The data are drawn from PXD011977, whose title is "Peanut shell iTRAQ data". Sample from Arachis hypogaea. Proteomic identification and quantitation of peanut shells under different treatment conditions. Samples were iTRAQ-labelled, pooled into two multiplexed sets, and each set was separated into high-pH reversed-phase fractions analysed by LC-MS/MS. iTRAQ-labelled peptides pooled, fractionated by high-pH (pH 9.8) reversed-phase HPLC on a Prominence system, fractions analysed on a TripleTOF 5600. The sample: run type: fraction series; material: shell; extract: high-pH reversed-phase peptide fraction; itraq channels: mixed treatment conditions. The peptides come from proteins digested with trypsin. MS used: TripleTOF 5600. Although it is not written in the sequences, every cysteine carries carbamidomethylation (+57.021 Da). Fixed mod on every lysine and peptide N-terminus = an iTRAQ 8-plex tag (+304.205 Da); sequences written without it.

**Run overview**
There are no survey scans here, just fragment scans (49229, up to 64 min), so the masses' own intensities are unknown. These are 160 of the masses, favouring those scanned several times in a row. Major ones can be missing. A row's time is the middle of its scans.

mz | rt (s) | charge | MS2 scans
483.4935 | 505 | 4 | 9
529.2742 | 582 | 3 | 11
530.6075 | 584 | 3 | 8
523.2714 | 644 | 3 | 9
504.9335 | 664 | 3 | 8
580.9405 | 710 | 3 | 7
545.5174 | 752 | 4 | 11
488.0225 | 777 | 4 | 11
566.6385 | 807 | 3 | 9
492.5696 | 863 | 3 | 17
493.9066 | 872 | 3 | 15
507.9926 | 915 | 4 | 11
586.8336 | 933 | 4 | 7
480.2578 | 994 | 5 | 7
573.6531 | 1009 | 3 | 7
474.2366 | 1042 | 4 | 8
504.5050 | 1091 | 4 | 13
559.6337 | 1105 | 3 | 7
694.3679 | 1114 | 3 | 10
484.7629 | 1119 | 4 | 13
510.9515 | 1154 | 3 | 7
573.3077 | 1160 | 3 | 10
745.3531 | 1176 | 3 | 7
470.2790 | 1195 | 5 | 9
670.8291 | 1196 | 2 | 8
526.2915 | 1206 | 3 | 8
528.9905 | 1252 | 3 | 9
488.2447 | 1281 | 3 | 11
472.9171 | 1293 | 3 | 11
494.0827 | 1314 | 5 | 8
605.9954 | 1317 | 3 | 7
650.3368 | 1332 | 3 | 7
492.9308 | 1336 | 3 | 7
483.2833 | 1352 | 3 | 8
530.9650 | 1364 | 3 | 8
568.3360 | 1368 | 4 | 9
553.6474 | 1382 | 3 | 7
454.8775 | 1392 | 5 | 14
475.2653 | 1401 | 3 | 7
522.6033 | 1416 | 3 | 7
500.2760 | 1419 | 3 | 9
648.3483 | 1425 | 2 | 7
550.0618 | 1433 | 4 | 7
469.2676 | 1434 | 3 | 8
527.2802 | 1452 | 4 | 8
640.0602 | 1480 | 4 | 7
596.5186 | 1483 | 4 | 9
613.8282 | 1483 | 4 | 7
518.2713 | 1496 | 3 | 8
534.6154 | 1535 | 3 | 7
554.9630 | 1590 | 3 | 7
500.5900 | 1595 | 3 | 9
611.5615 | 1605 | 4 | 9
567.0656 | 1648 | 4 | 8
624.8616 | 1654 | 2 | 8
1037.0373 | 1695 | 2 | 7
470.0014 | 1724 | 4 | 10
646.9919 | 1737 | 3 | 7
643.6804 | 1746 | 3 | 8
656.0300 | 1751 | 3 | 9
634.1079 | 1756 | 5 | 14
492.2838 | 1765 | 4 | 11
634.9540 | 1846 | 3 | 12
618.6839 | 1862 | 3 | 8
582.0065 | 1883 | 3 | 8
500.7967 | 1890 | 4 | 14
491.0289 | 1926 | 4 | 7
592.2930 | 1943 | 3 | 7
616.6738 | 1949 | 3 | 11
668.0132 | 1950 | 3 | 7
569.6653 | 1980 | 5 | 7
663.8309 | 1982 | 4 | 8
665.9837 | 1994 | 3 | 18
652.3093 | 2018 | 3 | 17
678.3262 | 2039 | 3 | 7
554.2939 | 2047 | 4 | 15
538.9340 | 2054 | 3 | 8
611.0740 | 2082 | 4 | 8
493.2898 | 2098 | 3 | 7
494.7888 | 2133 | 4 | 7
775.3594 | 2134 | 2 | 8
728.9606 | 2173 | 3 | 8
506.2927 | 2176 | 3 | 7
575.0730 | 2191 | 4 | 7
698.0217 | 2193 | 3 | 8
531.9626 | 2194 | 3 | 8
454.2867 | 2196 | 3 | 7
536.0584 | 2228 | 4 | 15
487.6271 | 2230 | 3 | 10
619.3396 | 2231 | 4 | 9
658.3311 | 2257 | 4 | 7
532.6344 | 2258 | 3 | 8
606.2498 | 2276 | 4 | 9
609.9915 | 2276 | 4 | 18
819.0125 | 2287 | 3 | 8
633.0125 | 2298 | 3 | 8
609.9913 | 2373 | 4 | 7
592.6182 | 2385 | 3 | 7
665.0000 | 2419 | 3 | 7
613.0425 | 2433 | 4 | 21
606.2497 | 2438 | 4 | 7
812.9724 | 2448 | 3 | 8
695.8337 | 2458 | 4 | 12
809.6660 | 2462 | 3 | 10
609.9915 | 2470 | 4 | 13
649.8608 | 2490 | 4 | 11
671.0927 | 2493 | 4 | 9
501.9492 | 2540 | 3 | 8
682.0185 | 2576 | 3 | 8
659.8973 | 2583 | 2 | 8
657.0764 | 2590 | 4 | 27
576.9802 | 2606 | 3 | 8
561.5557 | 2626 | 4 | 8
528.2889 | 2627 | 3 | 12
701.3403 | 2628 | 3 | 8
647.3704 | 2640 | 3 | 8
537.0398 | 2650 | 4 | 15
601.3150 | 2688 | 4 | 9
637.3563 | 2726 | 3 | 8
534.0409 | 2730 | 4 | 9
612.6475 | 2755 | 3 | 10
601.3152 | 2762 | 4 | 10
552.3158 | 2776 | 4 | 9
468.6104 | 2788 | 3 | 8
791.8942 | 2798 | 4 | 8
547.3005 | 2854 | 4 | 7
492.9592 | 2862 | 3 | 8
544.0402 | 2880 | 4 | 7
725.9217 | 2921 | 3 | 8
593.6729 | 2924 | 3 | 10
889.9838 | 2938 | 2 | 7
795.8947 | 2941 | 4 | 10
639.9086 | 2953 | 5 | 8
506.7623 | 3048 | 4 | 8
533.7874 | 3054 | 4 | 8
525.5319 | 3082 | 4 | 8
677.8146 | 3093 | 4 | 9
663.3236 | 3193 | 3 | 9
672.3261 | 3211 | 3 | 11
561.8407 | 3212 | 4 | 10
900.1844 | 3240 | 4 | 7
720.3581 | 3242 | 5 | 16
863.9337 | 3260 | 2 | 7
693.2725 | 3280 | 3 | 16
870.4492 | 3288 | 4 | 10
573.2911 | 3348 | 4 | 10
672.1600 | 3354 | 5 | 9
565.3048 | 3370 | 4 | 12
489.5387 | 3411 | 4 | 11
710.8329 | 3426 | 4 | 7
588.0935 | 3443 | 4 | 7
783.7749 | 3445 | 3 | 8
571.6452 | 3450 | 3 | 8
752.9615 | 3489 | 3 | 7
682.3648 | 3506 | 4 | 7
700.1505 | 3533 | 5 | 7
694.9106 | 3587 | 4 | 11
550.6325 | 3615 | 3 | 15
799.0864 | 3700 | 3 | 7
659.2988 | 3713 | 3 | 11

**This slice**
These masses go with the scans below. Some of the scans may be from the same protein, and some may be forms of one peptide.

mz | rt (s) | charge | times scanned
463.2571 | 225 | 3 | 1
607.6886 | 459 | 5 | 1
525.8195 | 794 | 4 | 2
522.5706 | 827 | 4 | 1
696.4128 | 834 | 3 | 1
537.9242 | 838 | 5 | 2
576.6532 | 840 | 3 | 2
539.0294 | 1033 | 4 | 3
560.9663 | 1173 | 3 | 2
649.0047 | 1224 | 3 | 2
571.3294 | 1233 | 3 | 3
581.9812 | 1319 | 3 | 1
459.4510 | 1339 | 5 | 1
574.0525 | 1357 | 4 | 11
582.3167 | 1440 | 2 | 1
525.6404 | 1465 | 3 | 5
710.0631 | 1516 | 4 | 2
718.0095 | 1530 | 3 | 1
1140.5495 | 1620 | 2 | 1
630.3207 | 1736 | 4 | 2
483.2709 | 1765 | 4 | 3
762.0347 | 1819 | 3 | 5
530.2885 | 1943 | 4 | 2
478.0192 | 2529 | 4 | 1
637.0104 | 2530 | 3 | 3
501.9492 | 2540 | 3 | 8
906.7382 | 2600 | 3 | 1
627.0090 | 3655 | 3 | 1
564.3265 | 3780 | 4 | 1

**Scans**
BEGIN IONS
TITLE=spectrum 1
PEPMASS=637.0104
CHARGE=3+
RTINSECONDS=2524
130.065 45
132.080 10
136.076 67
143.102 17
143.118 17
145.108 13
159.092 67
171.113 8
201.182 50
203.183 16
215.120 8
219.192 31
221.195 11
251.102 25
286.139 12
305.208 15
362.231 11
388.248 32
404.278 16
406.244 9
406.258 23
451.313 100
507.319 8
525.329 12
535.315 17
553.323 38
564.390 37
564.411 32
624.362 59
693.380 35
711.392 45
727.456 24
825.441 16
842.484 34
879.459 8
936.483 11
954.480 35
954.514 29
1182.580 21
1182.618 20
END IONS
Best candidate: TFASWGIDYLK
Reliability: almost certain, 99%
Matched peaks: 136.076 imm Y, 143.118 GI-CO internal, 159.092 imm W, 171.113 GI internal, 286.139 GID internal, 305.208 cleaved tag, 406.258 b1, 451.313 y1, 525.329 a2, 535.315 b2-H2O, 553.323 b2, 564.390 y2, 624.362 b3, 693.380 b4-H2O, 711.392 b4, 727.456 y3, 842.484 y4, 879.459 b5-H2O, 936.483 b6-H2O, 954.480 b6, 1182.618 b8

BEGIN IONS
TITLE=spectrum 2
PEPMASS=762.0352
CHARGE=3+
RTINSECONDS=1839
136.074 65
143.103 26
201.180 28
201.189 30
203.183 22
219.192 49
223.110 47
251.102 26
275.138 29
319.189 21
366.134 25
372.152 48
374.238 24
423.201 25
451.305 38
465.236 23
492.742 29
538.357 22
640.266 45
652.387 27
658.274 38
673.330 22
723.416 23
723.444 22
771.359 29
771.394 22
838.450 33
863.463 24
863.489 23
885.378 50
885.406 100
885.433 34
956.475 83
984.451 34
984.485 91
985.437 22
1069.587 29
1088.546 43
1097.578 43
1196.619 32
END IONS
Best candidate: CHAN(deam)GFYTYNAFITAAR selected as M+2
Reliability: about even, 60%
Alternative assignments: CHANGFYTYNAFITAAR selected as M+3 [less likely, 15%]; TCSGTHDATM(ox)NLHSK [less likely, 5%]
Matched peaks for the first candidate: 136.074 imm Y, 423.201 b5 2+, 465.236 b1, 673.330 b3, 771.359 b4-NH3, 863.463 y8

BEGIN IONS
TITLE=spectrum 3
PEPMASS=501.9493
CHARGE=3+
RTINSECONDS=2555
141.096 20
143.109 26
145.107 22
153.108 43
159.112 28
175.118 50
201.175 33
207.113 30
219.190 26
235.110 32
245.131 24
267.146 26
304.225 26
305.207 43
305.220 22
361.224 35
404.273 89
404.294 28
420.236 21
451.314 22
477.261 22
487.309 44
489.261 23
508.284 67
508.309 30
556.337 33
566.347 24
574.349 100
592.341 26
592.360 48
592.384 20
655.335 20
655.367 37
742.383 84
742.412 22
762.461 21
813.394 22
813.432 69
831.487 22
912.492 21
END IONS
Best candidate: VTSVASFFVSR
Reliability: almost certain, 99%
Matched peaks: 175.118 y1, 207.113 SF-CO internal, 235.110 SF internal, 305.207 cleaved tag, 361.224 y3, 404.273 b1, 487.309 b2-H2O, 508.284 y4, 574.349 b3-H2O, 592.360 b3, 655.367 y5, 742.383 y6, 762.461 b5, 813.432 y7, 831.487 b6-H2O, 912.492 y8

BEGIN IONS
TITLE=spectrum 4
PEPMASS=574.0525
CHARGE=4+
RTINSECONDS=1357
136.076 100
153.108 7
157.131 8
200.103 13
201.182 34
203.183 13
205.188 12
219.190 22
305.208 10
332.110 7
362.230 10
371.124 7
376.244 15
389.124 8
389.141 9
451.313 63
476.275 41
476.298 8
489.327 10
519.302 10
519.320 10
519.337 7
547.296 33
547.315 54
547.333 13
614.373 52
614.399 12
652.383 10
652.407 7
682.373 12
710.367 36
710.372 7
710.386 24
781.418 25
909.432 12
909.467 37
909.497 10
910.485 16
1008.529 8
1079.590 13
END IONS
Best candidate: GNAYAQVAIGTDDVYK
Reliability: almost certain, 99%
Matched peaks: 136.076 imm Y, 200.103 AQ internal, 305.208 cleaved tag, 332.110 TDD internal, 362.230 b1, 389.124 GTDD internal, 451.313 y1, 476.275 b2, 519.320 a3, 547.315 b3, 614.373 y2, 682.373 a4, 710.372 b4, 781.418 b5, 909.467 b6, 909.497 y14 2+, 910.485 b6 isotope, 1008.529 b7, 1079.590 b8

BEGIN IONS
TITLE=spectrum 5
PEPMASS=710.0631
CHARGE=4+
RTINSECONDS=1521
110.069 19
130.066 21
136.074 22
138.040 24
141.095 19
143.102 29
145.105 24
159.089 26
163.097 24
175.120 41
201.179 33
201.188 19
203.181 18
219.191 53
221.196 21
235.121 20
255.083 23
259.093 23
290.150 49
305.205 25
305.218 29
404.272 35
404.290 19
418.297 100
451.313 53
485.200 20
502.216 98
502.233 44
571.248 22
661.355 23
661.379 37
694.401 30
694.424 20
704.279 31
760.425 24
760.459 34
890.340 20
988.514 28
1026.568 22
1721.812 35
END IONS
Best candidate: no peptide assigned

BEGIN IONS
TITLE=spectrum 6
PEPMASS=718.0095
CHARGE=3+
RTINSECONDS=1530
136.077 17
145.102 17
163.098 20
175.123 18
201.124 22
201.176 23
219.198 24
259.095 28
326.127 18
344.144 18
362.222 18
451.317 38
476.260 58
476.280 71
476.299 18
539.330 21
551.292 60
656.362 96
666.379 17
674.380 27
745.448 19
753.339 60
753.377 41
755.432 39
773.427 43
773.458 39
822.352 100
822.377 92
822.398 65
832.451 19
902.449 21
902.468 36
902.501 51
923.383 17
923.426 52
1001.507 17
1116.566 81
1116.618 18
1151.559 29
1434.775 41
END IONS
Best candidate: GGVSCHVVGSHGSSSFMR
Reliability: about even, 60%
Alternative assignments: GSGSTRAGSSISSPCSGHR [less likely, 10%]
The fragments do not clearly separate these candidates.
Matched peaks for the first candidate: 175.123 y1, 362.222 b1, 753.339 y7-H2O, 902.449 b6, 1001.507 b7, 1151.559 y11

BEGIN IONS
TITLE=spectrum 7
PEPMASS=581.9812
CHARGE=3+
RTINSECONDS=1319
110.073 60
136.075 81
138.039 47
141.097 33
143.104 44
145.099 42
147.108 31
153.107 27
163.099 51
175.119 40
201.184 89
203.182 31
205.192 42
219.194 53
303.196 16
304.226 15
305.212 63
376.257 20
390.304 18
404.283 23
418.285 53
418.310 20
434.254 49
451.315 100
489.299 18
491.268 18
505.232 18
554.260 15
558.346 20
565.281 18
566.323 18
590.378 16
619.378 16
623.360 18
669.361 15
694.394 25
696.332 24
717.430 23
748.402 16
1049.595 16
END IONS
Best candidate: EMMIQIDQK
Reliability: more likely than not, 75%
Matched peaks: 305.212 cleaved tag, 434.254 b1, 451.315 y1, 565.281 b2, 694.394 y3, 696.332 b3

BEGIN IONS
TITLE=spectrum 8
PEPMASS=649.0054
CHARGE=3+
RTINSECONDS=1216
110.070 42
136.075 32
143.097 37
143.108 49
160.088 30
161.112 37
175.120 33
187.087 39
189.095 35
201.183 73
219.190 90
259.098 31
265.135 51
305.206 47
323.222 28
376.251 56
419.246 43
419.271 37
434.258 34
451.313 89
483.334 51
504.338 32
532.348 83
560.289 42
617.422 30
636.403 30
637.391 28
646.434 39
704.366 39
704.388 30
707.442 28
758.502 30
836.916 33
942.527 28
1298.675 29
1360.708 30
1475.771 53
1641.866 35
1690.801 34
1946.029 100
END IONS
Best candidate: NVFLSGM(ox)SHNSK
Reliability: about even, 60%
Alternative assignments: NLQSLFAYGNSLTGR [less likely, 5%]
The fragments do not clearly separate these candidates.
Matched peaks for the first candidate: 110.070 imm H, 419.246 b1, 451.313 y1, 637.391 a3, 704.366 b10 2+

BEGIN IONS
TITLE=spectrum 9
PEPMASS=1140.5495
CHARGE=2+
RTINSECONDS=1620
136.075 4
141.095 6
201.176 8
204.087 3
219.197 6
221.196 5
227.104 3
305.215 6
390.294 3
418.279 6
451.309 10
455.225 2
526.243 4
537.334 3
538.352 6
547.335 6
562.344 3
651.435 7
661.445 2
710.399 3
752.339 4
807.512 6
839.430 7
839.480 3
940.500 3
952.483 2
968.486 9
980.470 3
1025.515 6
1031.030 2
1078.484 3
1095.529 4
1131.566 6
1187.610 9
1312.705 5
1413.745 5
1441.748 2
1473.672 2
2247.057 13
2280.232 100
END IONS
Best candidate: none found

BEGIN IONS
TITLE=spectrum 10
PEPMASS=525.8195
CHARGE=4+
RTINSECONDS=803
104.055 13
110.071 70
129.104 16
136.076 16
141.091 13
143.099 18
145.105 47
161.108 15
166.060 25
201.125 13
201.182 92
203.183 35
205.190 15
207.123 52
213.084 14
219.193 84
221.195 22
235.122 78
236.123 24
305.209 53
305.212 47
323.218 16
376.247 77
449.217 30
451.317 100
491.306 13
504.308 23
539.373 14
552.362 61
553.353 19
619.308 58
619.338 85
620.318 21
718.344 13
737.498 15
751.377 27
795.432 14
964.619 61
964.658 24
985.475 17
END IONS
Best candidate: KLNIVEGGETK
Reliability: almost certain, 99%
Matched peaks: 305.212 cleaved tag, 451.317 y1, 539.373 b4 2+, 552.362 y2, 737.498 b1, 795.432 y5, 964.658 b3

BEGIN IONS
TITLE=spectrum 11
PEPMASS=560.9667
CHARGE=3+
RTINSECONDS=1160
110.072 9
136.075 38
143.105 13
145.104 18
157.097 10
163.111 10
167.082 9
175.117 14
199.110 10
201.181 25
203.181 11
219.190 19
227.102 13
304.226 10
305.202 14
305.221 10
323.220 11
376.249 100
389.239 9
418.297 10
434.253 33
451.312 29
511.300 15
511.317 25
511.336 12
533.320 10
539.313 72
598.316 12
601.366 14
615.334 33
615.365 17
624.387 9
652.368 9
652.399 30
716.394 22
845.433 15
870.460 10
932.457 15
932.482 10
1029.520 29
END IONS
Best candidate: AYLPSETPETLR
Reliability: almost certain, 99%
Matched peaks: 136.075 imm Y, 175.117 y1, 199.110 TP internal, 227.102 PE internal, 376.249 b1, 389.239 y3, 511.317 a2, 539.313 b2, 598.316 y5-NH3, 615.334 y5, 624.387 a3, 652.399 b3, 716.394 y6, 845.433 y7, 932.457 y8, 1029.520 y9

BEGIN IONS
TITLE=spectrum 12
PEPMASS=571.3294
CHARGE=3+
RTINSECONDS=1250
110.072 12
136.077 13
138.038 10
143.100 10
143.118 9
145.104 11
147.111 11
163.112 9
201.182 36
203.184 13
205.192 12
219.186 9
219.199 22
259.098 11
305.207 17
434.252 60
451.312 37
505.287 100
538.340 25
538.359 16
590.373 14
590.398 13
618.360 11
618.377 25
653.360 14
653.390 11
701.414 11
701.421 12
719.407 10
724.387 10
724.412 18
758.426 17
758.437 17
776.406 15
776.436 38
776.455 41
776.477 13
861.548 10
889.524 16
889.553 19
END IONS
Best candidate: EAITGIVADSK
Reliability: almost certain, 99%
Matched peaks: 305.207 cleaved tag, 434.252 b1, 451.312 y1, 505.287 b2, 538.359 y2, 590.373 a3, 618.377 b3, 653.390 y3, 701.414 b4-H2O, 719.407 b4, 724.412 y4, 758.437 b5-H2O, 776.455 b5, 889.524 b6

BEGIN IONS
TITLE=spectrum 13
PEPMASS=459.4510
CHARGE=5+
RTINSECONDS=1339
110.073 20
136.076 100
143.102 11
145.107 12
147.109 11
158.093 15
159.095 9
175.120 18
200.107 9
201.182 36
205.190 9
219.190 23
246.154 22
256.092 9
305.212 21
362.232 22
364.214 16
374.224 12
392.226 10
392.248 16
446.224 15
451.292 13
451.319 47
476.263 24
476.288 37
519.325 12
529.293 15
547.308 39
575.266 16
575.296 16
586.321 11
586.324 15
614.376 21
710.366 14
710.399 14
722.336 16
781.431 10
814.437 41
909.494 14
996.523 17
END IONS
Same neutral mass as scan 4, in a different charge state and at about the same time. Shared peaks include that scan's b1, b3, b4, b5, y1 and y2.
Best candidate: GNAYAQVAIGTDDVYK
Reliability: almost certain, 99%
Matched peaks: 136.076 imm Y, 200.107 AQ internal, 305.212 cleaved tag, 362.232 b1, 451.319 y1, 476.288 b2, 519.325 a3, 529.293 b3-H2O, 547.308 b3, 614.376 y2, 710.366 b4, 781.431 b5, 909.494 b6

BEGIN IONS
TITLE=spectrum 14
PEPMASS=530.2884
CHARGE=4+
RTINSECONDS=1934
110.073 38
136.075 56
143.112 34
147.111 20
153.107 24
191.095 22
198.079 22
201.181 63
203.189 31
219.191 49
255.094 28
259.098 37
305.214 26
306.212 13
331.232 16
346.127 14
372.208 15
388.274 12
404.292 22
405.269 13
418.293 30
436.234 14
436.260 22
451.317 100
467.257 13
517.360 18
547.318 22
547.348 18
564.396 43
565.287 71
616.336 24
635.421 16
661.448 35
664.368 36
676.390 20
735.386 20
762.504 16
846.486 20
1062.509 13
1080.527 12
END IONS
Best candidate: MEVATDELYTPIK
Reliability: almost certain, 99%
Matched peaks: 136.075 imm Y, 305.214 cleaved tag, 306.212 cleaved tag isotope, 331.232 y3 2+, 346.127 TDE internal, 436.260 b1, 451.317 y1, 564.396 y2, 565.287 b2, 661.448 y3, 664.368 b3, 735.386 b4, 762.504 y4, 1062.509 b7-H2O, 1080.527 b7

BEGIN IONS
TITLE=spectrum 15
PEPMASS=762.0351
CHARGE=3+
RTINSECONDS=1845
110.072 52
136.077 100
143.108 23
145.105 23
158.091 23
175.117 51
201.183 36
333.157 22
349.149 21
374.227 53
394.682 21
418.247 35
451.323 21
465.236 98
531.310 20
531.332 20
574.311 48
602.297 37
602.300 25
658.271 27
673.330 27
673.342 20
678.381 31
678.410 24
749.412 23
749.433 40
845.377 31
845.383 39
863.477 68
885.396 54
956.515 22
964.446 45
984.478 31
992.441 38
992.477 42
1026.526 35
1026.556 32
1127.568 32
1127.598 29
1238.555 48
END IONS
Best candidate: CHAN(deam)GFYTYNAFITAAR selected as M+2
Reliability: highly likely, 90%
Matched peaks: 110.072 imm H, 136.077 imm Y, 158.091 y1-NH3, 175.117 y1, 333.157 NAF internal, 349.149 YNA internal, 394.682 b4 2+, 418.247 y4, 465.236 b1, 531.332 y5, 574.311 a2, 602.300 b2, 673.342 b3, 678.381 y6, 749.433 y7, 845.383 b5, 863.477 y8, 964.446 a6, 992.441 b6, 1026.526 y9, 1127.598 y10, 1238.555 b8-H2O

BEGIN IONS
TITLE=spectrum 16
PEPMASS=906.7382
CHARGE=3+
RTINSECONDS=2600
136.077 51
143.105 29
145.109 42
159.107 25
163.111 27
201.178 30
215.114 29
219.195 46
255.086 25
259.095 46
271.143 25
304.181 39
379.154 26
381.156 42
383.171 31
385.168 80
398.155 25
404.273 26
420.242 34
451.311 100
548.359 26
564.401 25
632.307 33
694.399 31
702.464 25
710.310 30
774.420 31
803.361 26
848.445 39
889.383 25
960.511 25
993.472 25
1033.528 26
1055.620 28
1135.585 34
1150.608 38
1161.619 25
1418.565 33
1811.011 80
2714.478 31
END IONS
Best candidate: no confident match

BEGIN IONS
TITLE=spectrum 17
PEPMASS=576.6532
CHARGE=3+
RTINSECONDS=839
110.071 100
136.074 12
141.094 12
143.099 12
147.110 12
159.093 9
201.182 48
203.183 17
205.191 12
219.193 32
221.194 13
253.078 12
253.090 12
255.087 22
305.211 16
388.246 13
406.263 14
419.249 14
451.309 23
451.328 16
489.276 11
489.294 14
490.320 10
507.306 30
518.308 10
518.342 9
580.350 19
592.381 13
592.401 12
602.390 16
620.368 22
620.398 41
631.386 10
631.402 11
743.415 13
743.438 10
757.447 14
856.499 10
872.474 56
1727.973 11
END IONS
Best candidate: TTLHDLYEK
Reliability: almost certain, 99%
Matched peaks: 110.071 imm H, 136.074 imm Y, 253.090 HD internal, 305.211 cleaved tag, 406.263 b1, 451.309 y1, 489.294 b2-H2O, 507.306 b2, 580.350 y2, 592.401 a3, 602.390 b3-H2O, 620.398 b3, 743.415 y3, 757.447 b4, 856.499 y4, 872.474 b5, 1727.973 prec

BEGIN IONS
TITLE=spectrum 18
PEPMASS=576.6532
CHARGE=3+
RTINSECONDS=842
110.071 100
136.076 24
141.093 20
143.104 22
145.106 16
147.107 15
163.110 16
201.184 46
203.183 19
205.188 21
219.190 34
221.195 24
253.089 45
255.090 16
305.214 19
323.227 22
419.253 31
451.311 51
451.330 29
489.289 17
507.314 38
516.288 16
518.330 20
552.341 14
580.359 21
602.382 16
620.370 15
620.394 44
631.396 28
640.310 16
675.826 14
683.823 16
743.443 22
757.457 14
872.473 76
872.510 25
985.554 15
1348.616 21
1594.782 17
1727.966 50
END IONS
The same precursor as scan 17 and at about the same time. The peaks in common include that scan's b2, b3, b4, b5, y1 and y2.
Best candidate: TTLHDLYEK
Reliability: almost certain, 99%
Matched peaks: 110.071 imm H, 136.076 imm Y, 253.089 HD internal, 305.214 cleaved tag, 451.311 y1, 489.289 b2-H2O, 507.314 b2, 580.359 y2, 602.382 b3-H2O, 620.394 b3, 743.443 y3, 757.457 b4, 872.473 b5, 985.554 b6, 1727.966 prec

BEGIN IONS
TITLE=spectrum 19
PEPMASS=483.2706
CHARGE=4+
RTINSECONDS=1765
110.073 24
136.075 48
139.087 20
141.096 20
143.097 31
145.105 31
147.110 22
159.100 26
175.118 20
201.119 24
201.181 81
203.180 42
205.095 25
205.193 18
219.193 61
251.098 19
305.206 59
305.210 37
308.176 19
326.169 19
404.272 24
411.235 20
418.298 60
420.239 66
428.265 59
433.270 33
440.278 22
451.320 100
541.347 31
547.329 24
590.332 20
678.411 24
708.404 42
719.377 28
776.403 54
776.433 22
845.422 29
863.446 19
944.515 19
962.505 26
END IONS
Best candidate: LEGDGSVLFGAEK
Reliability: almost certain, 99%
Matched peaks: 305.210 cleaved tag, 418.298 b1, 451.320 y1, 547.329 b2, 708.404 y4, 719.377 b4, 776.403 b5, 845.422 b6-H2O, 863.446 b6, 944.515 b7-H2O, 962.505 b7

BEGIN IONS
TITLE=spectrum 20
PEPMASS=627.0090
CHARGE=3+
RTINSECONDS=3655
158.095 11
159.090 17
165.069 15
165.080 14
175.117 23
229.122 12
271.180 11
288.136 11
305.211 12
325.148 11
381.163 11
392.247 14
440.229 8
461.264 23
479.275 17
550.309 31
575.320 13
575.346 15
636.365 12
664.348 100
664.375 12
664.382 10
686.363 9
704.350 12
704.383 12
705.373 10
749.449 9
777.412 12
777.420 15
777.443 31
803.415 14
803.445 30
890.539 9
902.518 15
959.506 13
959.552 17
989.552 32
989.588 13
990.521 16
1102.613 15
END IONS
Best candidate: SSANLLSVVETWLR
Reliability: almost certain, 99%
Matched peaks: 158.095 y1-NH3, 159.090 imm W, 175.117 y1, 229.122 VE internal, 271.180 y2-NH3, 288.136 TW internal, 305.211 cleaved tag, 392.247 b1, 461.264 b2-H2O, 479.275 b2, 550.309 b3, 575.320 y4, 636.365 a4, 664.348 b4, 686.363 y5-H2O, 704.383 y5, 749.449 a5, 777.443 b5, 803.445 y6, 890.539 b6, 902.518 y7, 959.552 b7-H2O, 989.552 y8, 1102.613 y9

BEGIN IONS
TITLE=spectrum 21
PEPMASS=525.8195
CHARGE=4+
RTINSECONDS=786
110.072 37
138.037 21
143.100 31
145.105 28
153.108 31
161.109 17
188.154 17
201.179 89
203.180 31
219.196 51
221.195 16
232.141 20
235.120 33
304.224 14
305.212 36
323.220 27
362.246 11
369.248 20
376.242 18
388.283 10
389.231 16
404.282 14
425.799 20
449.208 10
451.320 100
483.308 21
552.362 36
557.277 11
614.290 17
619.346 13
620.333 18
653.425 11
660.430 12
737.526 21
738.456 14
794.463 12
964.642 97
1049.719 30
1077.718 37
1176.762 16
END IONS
The same precursor as scan 10 and at about the same time. The peaks in common include scan 10's b3, y1 and y2.
Best candidate: KLNIVEGGETK
Reliability: almost certain, 99%
Matched peaks: 305.212 cleaved tag, 369.248 b1 2+, 389.231 y5-H2O 2+, 425.799 b2 2+, 451.320 y1, 552.362 y2, 653.425 b6 2+, 737.526 b1, 738.456 y4, 964.642 b3, 1049.719 a4, 1077.718 b4, 1176.762 b5

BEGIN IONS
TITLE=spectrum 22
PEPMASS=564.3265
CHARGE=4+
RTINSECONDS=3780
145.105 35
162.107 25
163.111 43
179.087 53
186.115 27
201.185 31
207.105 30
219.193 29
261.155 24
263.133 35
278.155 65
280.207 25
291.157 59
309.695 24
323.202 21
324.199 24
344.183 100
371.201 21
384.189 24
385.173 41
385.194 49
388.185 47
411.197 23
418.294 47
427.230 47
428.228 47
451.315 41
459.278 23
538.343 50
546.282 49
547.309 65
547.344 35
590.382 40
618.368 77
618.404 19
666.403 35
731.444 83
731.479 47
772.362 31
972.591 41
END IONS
Best candidate: IEALIQFIVEQGASK
Reliability: almost certain, 99%
Matched peaks: 418.294 b1, 451.315 y1, 538.343 y2, 547.344 b2, 590.382 a3, 618.368 b3, 666.403 y4, 731.444 b4, 972.591 b6

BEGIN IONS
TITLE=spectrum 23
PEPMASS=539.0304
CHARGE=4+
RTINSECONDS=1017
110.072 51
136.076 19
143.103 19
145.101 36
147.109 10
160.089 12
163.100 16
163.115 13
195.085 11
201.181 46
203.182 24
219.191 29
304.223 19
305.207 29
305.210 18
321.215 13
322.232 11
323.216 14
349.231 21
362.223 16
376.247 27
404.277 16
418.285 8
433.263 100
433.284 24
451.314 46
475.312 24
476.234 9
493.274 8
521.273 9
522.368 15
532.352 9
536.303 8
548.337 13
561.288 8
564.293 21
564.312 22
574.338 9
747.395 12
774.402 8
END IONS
Best candidate: QMPGSLGHEFQDAK
Reliability: highly likely, 90%
Matched peaks: 110.072 imm H, 305.210 cleaved tag, 433.263 b1, 451.314 y1, 521.273 y6 2+, 522.368 y2, 536.303 a2, 564.312 b2, 747.395 y4-H2O

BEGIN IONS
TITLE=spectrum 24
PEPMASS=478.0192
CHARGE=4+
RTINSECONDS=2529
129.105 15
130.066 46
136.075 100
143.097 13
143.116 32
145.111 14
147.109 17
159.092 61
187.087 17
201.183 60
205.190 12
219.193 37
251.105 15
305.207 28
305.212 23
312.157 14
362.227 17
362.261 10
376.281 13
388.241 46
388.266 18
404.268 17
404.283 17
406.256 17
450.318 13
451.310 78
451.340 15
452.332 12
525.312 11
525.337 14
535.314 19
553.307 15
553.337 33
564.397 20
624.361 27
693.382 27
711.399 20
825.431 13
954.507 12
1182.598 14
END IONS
The same neutral mass as scan 1, at another charge and at about the same time. The peaks in common include scan 1's b1, b2, b3, b4, b8, y1 and y2.
Best candidate: TFASWGIDYLK
Reliability: almost certain, 99%
Matched peaks: 136.075 imm Y, 159.092 imm W, 305.212 cleaved tag, 406.256 b1, 451.310 y1, 525.337 a2, 535.314 b2-H2O, 553.337 b2, 564.397 y2, 624.361 b3, 693.382 b4-H2O, 711.399 b4, 825.431 y4-NH3, 954.507 b6, 1182.598 b8

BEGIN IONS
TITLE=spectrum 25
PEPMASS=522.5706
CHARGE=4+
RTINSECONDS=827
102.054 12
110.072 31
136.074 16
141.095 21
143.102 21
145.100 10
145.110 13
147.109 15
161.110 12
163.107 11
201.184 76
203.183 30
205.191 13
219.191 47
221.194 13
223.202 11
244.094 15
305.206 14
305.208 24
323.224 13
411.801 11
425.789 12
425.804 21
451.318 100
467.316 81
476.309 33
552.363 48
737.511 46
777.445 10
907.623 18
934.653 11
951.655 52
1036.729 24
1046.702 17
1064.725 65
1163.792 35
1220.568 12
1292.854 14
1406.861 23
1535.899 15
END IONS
Best candidate: KLTIVEGGETK
Reliability: almost certain, 99%
Matched peaks: 102.054 imm E, 244.094 EGG internal, 305.208 cleaved tag, 425.804 b2 2+, 451.318 y1, 467.316 b3-H2O 2+, 476.309 b3 2+, 552.363 y2, 737.511 b1, 777.445 y5-H2O, 934.653 b3-NH3, 951.655 b3, 1036.729 a4, 1046.702 b4-H2O, 1064.725 b4, 1163.792 b5, 1292.854 b6, 1406.861 b8, 1535.899 b9

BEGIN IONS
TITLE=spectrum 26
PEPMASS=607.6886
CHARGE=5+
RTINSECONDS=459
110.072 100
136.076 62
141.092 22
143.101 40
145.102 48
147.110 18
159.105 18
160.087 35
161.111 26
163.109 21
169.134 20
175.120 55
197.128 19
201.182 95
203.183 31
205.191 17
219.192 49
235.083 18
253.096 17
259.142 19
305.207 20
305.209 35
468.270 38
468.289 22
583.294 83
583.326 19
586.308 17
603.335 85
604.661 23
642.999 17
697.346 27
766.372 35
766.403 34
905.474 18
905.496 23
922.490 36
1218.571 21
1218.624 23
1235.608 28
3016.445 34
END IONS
Best candidate: YDNCNHDGSKPTDRYPVMTR
Reliability: almost certain, 99%
Matched peaks: 110.072 imm H, 136.076 imm Y, 169.134 PV-CO internal, 175.120 y1, 197.128 PV internal, 253.096 HD internal, 259.142 y2-NH3, 305.209 cleaved tag, 468.270 b1, 583.294 b2, 586.308 y5-NH3, 603.335 y5, 604.661 y13 3+, 642.999 y14 3+, 697.346 b3, 766.403 y6, 905.474 y7-NH3, 922.490 y7, 1218.571 y10-NH3, 1235.608 y10

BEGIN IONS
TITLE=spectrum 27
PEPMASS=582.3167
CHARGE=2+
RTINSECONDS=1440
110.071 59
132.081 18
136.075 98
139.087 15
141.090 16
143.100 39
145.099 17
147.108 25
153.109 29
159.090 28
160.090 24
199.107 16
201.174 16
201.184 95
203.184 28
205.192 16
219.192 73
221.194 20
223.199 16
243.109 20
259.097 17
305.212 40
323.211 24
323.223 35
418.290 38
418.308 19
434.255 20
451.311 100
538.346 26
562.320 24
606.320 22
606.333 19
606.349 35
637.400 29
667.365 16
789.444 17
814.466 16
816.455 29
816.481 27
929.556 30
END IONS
Best candidate: unidentified

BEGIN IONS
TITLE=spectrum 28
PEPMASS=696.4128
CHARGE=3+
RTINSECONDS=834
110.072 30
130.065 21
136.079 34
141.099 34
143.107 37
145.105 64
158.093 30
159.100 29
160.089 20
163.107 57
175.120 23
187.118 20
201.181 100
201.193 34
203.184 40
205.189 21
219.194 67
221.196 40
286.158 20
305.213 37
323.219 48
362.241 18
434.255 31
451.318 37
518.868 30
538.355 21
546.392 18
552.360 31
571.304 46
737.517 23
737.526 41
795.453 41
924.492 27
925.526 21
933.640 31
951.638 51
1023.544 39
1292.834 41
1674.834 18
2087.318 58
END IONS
The same neutral mass as scan 25, in a different charge state and at about the same time. Shared peaks include that scan's b1, b3, b6, y1 and y2.
Best candidate: KLTIVEGGETK
Reliability: almost certain, 99%
Matched peaks: 305.213 cleaved tag, 451.318 y1, 552.360 y2, 737.517 b1, 795.453 y5, 924.492 y6, 933.640 b3-H2O, 951.638 b3, 1023.544 y7, 1292.834 b6

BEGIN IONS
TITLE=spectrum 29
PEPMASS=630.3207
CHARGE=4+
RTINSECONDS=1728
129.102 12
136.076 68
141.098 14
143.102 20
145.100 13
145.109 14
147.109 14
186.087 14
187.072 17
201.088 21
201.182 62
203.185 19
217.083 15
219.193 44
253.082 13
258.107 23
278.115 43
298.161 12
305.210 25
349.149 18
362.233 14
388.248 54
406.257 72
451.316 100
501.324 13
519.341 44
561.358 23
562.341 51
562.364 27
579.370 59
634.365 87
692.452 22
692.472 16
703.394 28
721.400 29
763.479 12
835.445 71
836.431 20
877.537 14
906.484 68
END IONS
Best candidate: TIDSNASEAEGVYNALQK
Reliability: almost certain, 99%
Matched peaks: 136.076 imm Y, 186.087 NA internal, 187.072 EG internal, 201.088 EA internal, 217.083 SE internal, 258.107 AEG internal, 278.115 YN internal, 305.210 cleaved tag, 349.149 YNA internal, 406.257 b1, 451.316 y1, 501.324 b2-H2O, 519.341 b2, 561.358 y2-H2O, 562.341 y2-NH3, 579.370 y2, 634.365 b3, 692.452 y3, 703.394 b4-H2O, 721.400 b4, 763.479 y4, 835.445 b5, 877.537 y5, 906.484 b6

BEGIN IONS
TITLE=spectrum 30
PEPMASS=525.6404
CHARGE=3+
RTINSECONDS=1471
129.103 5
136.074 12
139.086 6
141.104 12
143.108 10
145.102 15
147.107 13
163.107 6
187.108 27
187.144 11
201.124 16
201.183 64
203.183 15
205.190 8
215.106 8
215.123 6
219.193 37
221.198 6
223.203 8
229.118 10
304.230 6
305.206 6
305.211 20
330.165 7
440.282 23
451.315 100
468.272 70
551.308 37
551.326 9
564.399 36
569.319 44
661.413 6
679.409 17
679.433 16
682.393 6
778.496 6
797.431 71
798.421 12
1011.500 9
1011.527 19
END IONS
Best candidate: YTLDVDLK
Reliability: almost certain, 99%
Matched peaks: 136.074 imm Y, 187.108 DV-CO internal, 201.124 LD-CO internal, 215.106 DV internal, 229.118 LD internal, 305.211 cleaved tag, 330.165 TLD internal, 440.282 a1, 451.315 y1, 468.272 b1, 551.308 b2-H2O, 564.399 y2, 569.319 b2, 661.413 y3-H2O, 679.433 y3, 682.393 b3, 778.496 y4, 797.431 b4, 798.421 b4 isotope, 1011.527 b6

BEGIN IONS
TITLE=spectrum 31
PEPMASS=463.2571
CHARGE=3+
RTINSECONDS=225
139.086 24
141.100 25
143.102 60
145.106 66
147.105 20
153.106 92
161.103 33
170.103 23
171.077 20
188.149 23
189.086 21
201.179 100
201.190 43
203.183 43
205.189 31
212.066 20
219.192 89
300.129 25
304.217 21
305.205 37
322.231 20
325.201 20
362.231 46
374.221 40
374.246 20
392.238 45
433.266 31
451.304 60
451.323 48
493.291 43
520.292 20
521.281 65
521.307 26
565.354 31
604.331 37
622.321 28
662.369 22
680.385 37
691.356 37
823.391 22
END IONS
Best candidate: SETSNNK
Reliability: highly likely, 90%
Matched peaks: 305.205 cleaved tag, 392.238 b1, 451.323 y1, 493.291 a2, 521.281 b2, 565.354 y2, 604.331 b3-H2O, 622.321 b3, 662.369 y3-NH3, 691.356 b4-H2O, 823.391 b5

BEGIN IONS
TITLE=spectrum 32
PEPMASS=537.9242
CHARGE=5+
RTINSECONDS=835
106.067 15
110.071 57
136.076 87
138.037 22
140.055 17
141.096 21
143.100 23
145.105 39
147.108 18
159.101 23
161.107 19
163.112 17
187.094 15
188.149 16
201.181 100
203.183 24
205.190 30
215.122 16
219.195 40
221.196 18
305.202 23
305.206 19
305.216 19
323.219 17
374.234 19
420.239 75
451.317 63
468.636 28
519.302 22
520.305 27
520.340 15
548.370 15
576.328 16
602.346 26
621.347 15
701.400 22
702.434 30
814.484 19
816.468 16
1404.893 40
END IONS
Best candidate: unidentified

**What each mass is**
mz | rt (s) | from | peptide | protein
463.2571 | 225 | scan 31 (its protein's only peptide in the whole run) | SETSNNK | FLZ-type domain-containing protein (A0A445BFM9) (rests on one peptide)
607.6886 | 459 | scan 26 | YDNCNHDGSKPTDRYPVMTR | Alpha-galactosidase (A0A445DEB0)
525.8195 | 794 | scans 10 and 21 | KLNIVEGGETK | Bet v I/Major latex protein domain-containing protein (A0A445ELU7)
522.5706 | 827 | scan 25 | KLTIVEGGETK | Bet v I/Major latex protein domain-containing protein (A0A445ELU7)
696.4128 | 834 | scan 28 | KLTIVEGGETK | Bet v I/Major latex protein domain-containing protein (A0A445ELU7)
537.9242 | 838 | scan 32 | unassigned | -
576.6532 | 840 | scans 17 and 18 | TTLHDLYEK | Uncharacterized protein (A0A445D9V9)
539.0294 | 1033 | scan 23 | QMPGSLGHEFQDAK | a variant or close relative of Alpha-galactosidase (A0A445DEB0)
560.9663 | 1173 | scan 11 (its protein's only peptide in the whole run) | AYLPSETPETLR | Lipoxygenase (A0A445BFL9) (rests on one peptide)
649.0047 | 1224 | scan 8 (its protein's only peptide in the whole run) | NVFLSGM(ox)SHNSK (uncertain) | C2 NT-type domain-containing protein (A0A445D6I0), if the peptide is right (rests on one peptide)
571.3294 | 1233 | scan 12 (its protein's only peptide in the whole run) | EAITGIVADSK | 60S ribosomal protein L10a (A0A445EBM0) (rests on one peptide)
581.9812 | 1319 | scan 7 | EMMIQIDQK (uncertain) | FACT complex subunit (A0A444ZVS2), if the peptide is right
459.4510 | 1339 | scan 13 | GNAYAQVAIGTDDVYK | Lactoylglutathione lyase (A0A445DJL0)
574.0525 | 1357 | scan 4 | GNAYAQVAIGTDDVYK | Lactoylglutathione lyase (A0A445DJL0)
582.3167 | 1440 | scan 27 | unassigned | -
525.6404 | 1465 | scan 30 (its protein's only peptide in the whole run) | YTLDVDLK | 60S ribosomal protein L27 (A0A444XBZ0) (rests on one peptide)
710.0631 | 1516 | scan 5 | unassigned | -
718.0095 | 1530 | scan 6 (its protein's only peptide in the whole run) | GGVSCHVVGSHGSSSFMR (uncertain) | GRF-type domain-containing protein (A0A444WRI5), if the peptide is right (rests on one peptide)
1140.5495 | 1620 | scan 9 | unassigned | -
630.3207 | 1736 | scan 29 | TIDSNASEAEGVYNALQK | Uncharacterized protein (A0A445D9V9)
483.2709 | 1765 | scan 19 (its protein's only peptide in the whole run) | LEGDGSVLFGAEK | Leucine-rich repeat-containing N-terminal plant-type domain-containing protein (A0A445DM99) (rests on one peptide)
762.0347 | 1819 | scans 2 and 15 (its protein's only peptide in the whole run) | CHAN(deam)GFYTYNAFITAAR selected as M+2 | chitinase (A0A445EUL2) (rests on one peptide)
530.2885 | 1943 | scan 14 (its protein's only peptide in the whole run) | MEVATDELYTPIK | inorganic diphosphatase (A0A445E8D9) (rests on one peptide)
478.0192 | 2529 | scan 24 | TFASWGIDYLK | Alpha-galactosidase (A0A445DEB0)
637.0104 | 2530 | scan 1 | TFASWGIDYLK | Alpha-galactosidase (A0A445DEB0)
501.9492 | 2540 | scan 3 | VTSVASFFVSR | Uncharacterized protein (A0A445D9V9)
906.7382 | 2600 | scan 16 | unassigned | -
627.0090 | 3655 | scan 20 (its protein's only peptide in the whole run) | SSANLLSVVETWLR | ABC transporter domain-containing protein (A0A445AF30) (rests on one peptide)
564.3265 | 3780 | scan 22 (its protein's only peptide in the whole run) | IEALIQFIVEQGASK | glutamate--tRNA ligase (A0A445BLF5) (rests on one peptide)

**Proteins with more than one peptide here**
- Scans 1, 23, 24 and 26: 3 peptides of Alpha-galactosidase (Ahy_A04g018690, A0A445DEB0) or of its close relatives.
- Scans 3, 17, 18 and 29: 3 peptides of Uncharacterized protein (Ahy_A04g017076, A0A445D9V9). These scans cover residues 74-82, 262-272 and 377-394 of its 436 residues.
- Scans 10, 21, 25 and 28: 2 peptides of Bet v I/Major latex protein domain-containing protein (Ahy_A01g001027, A0A445ELU7). These scans cover residues 54-64 and 113-123 of its 164 residues.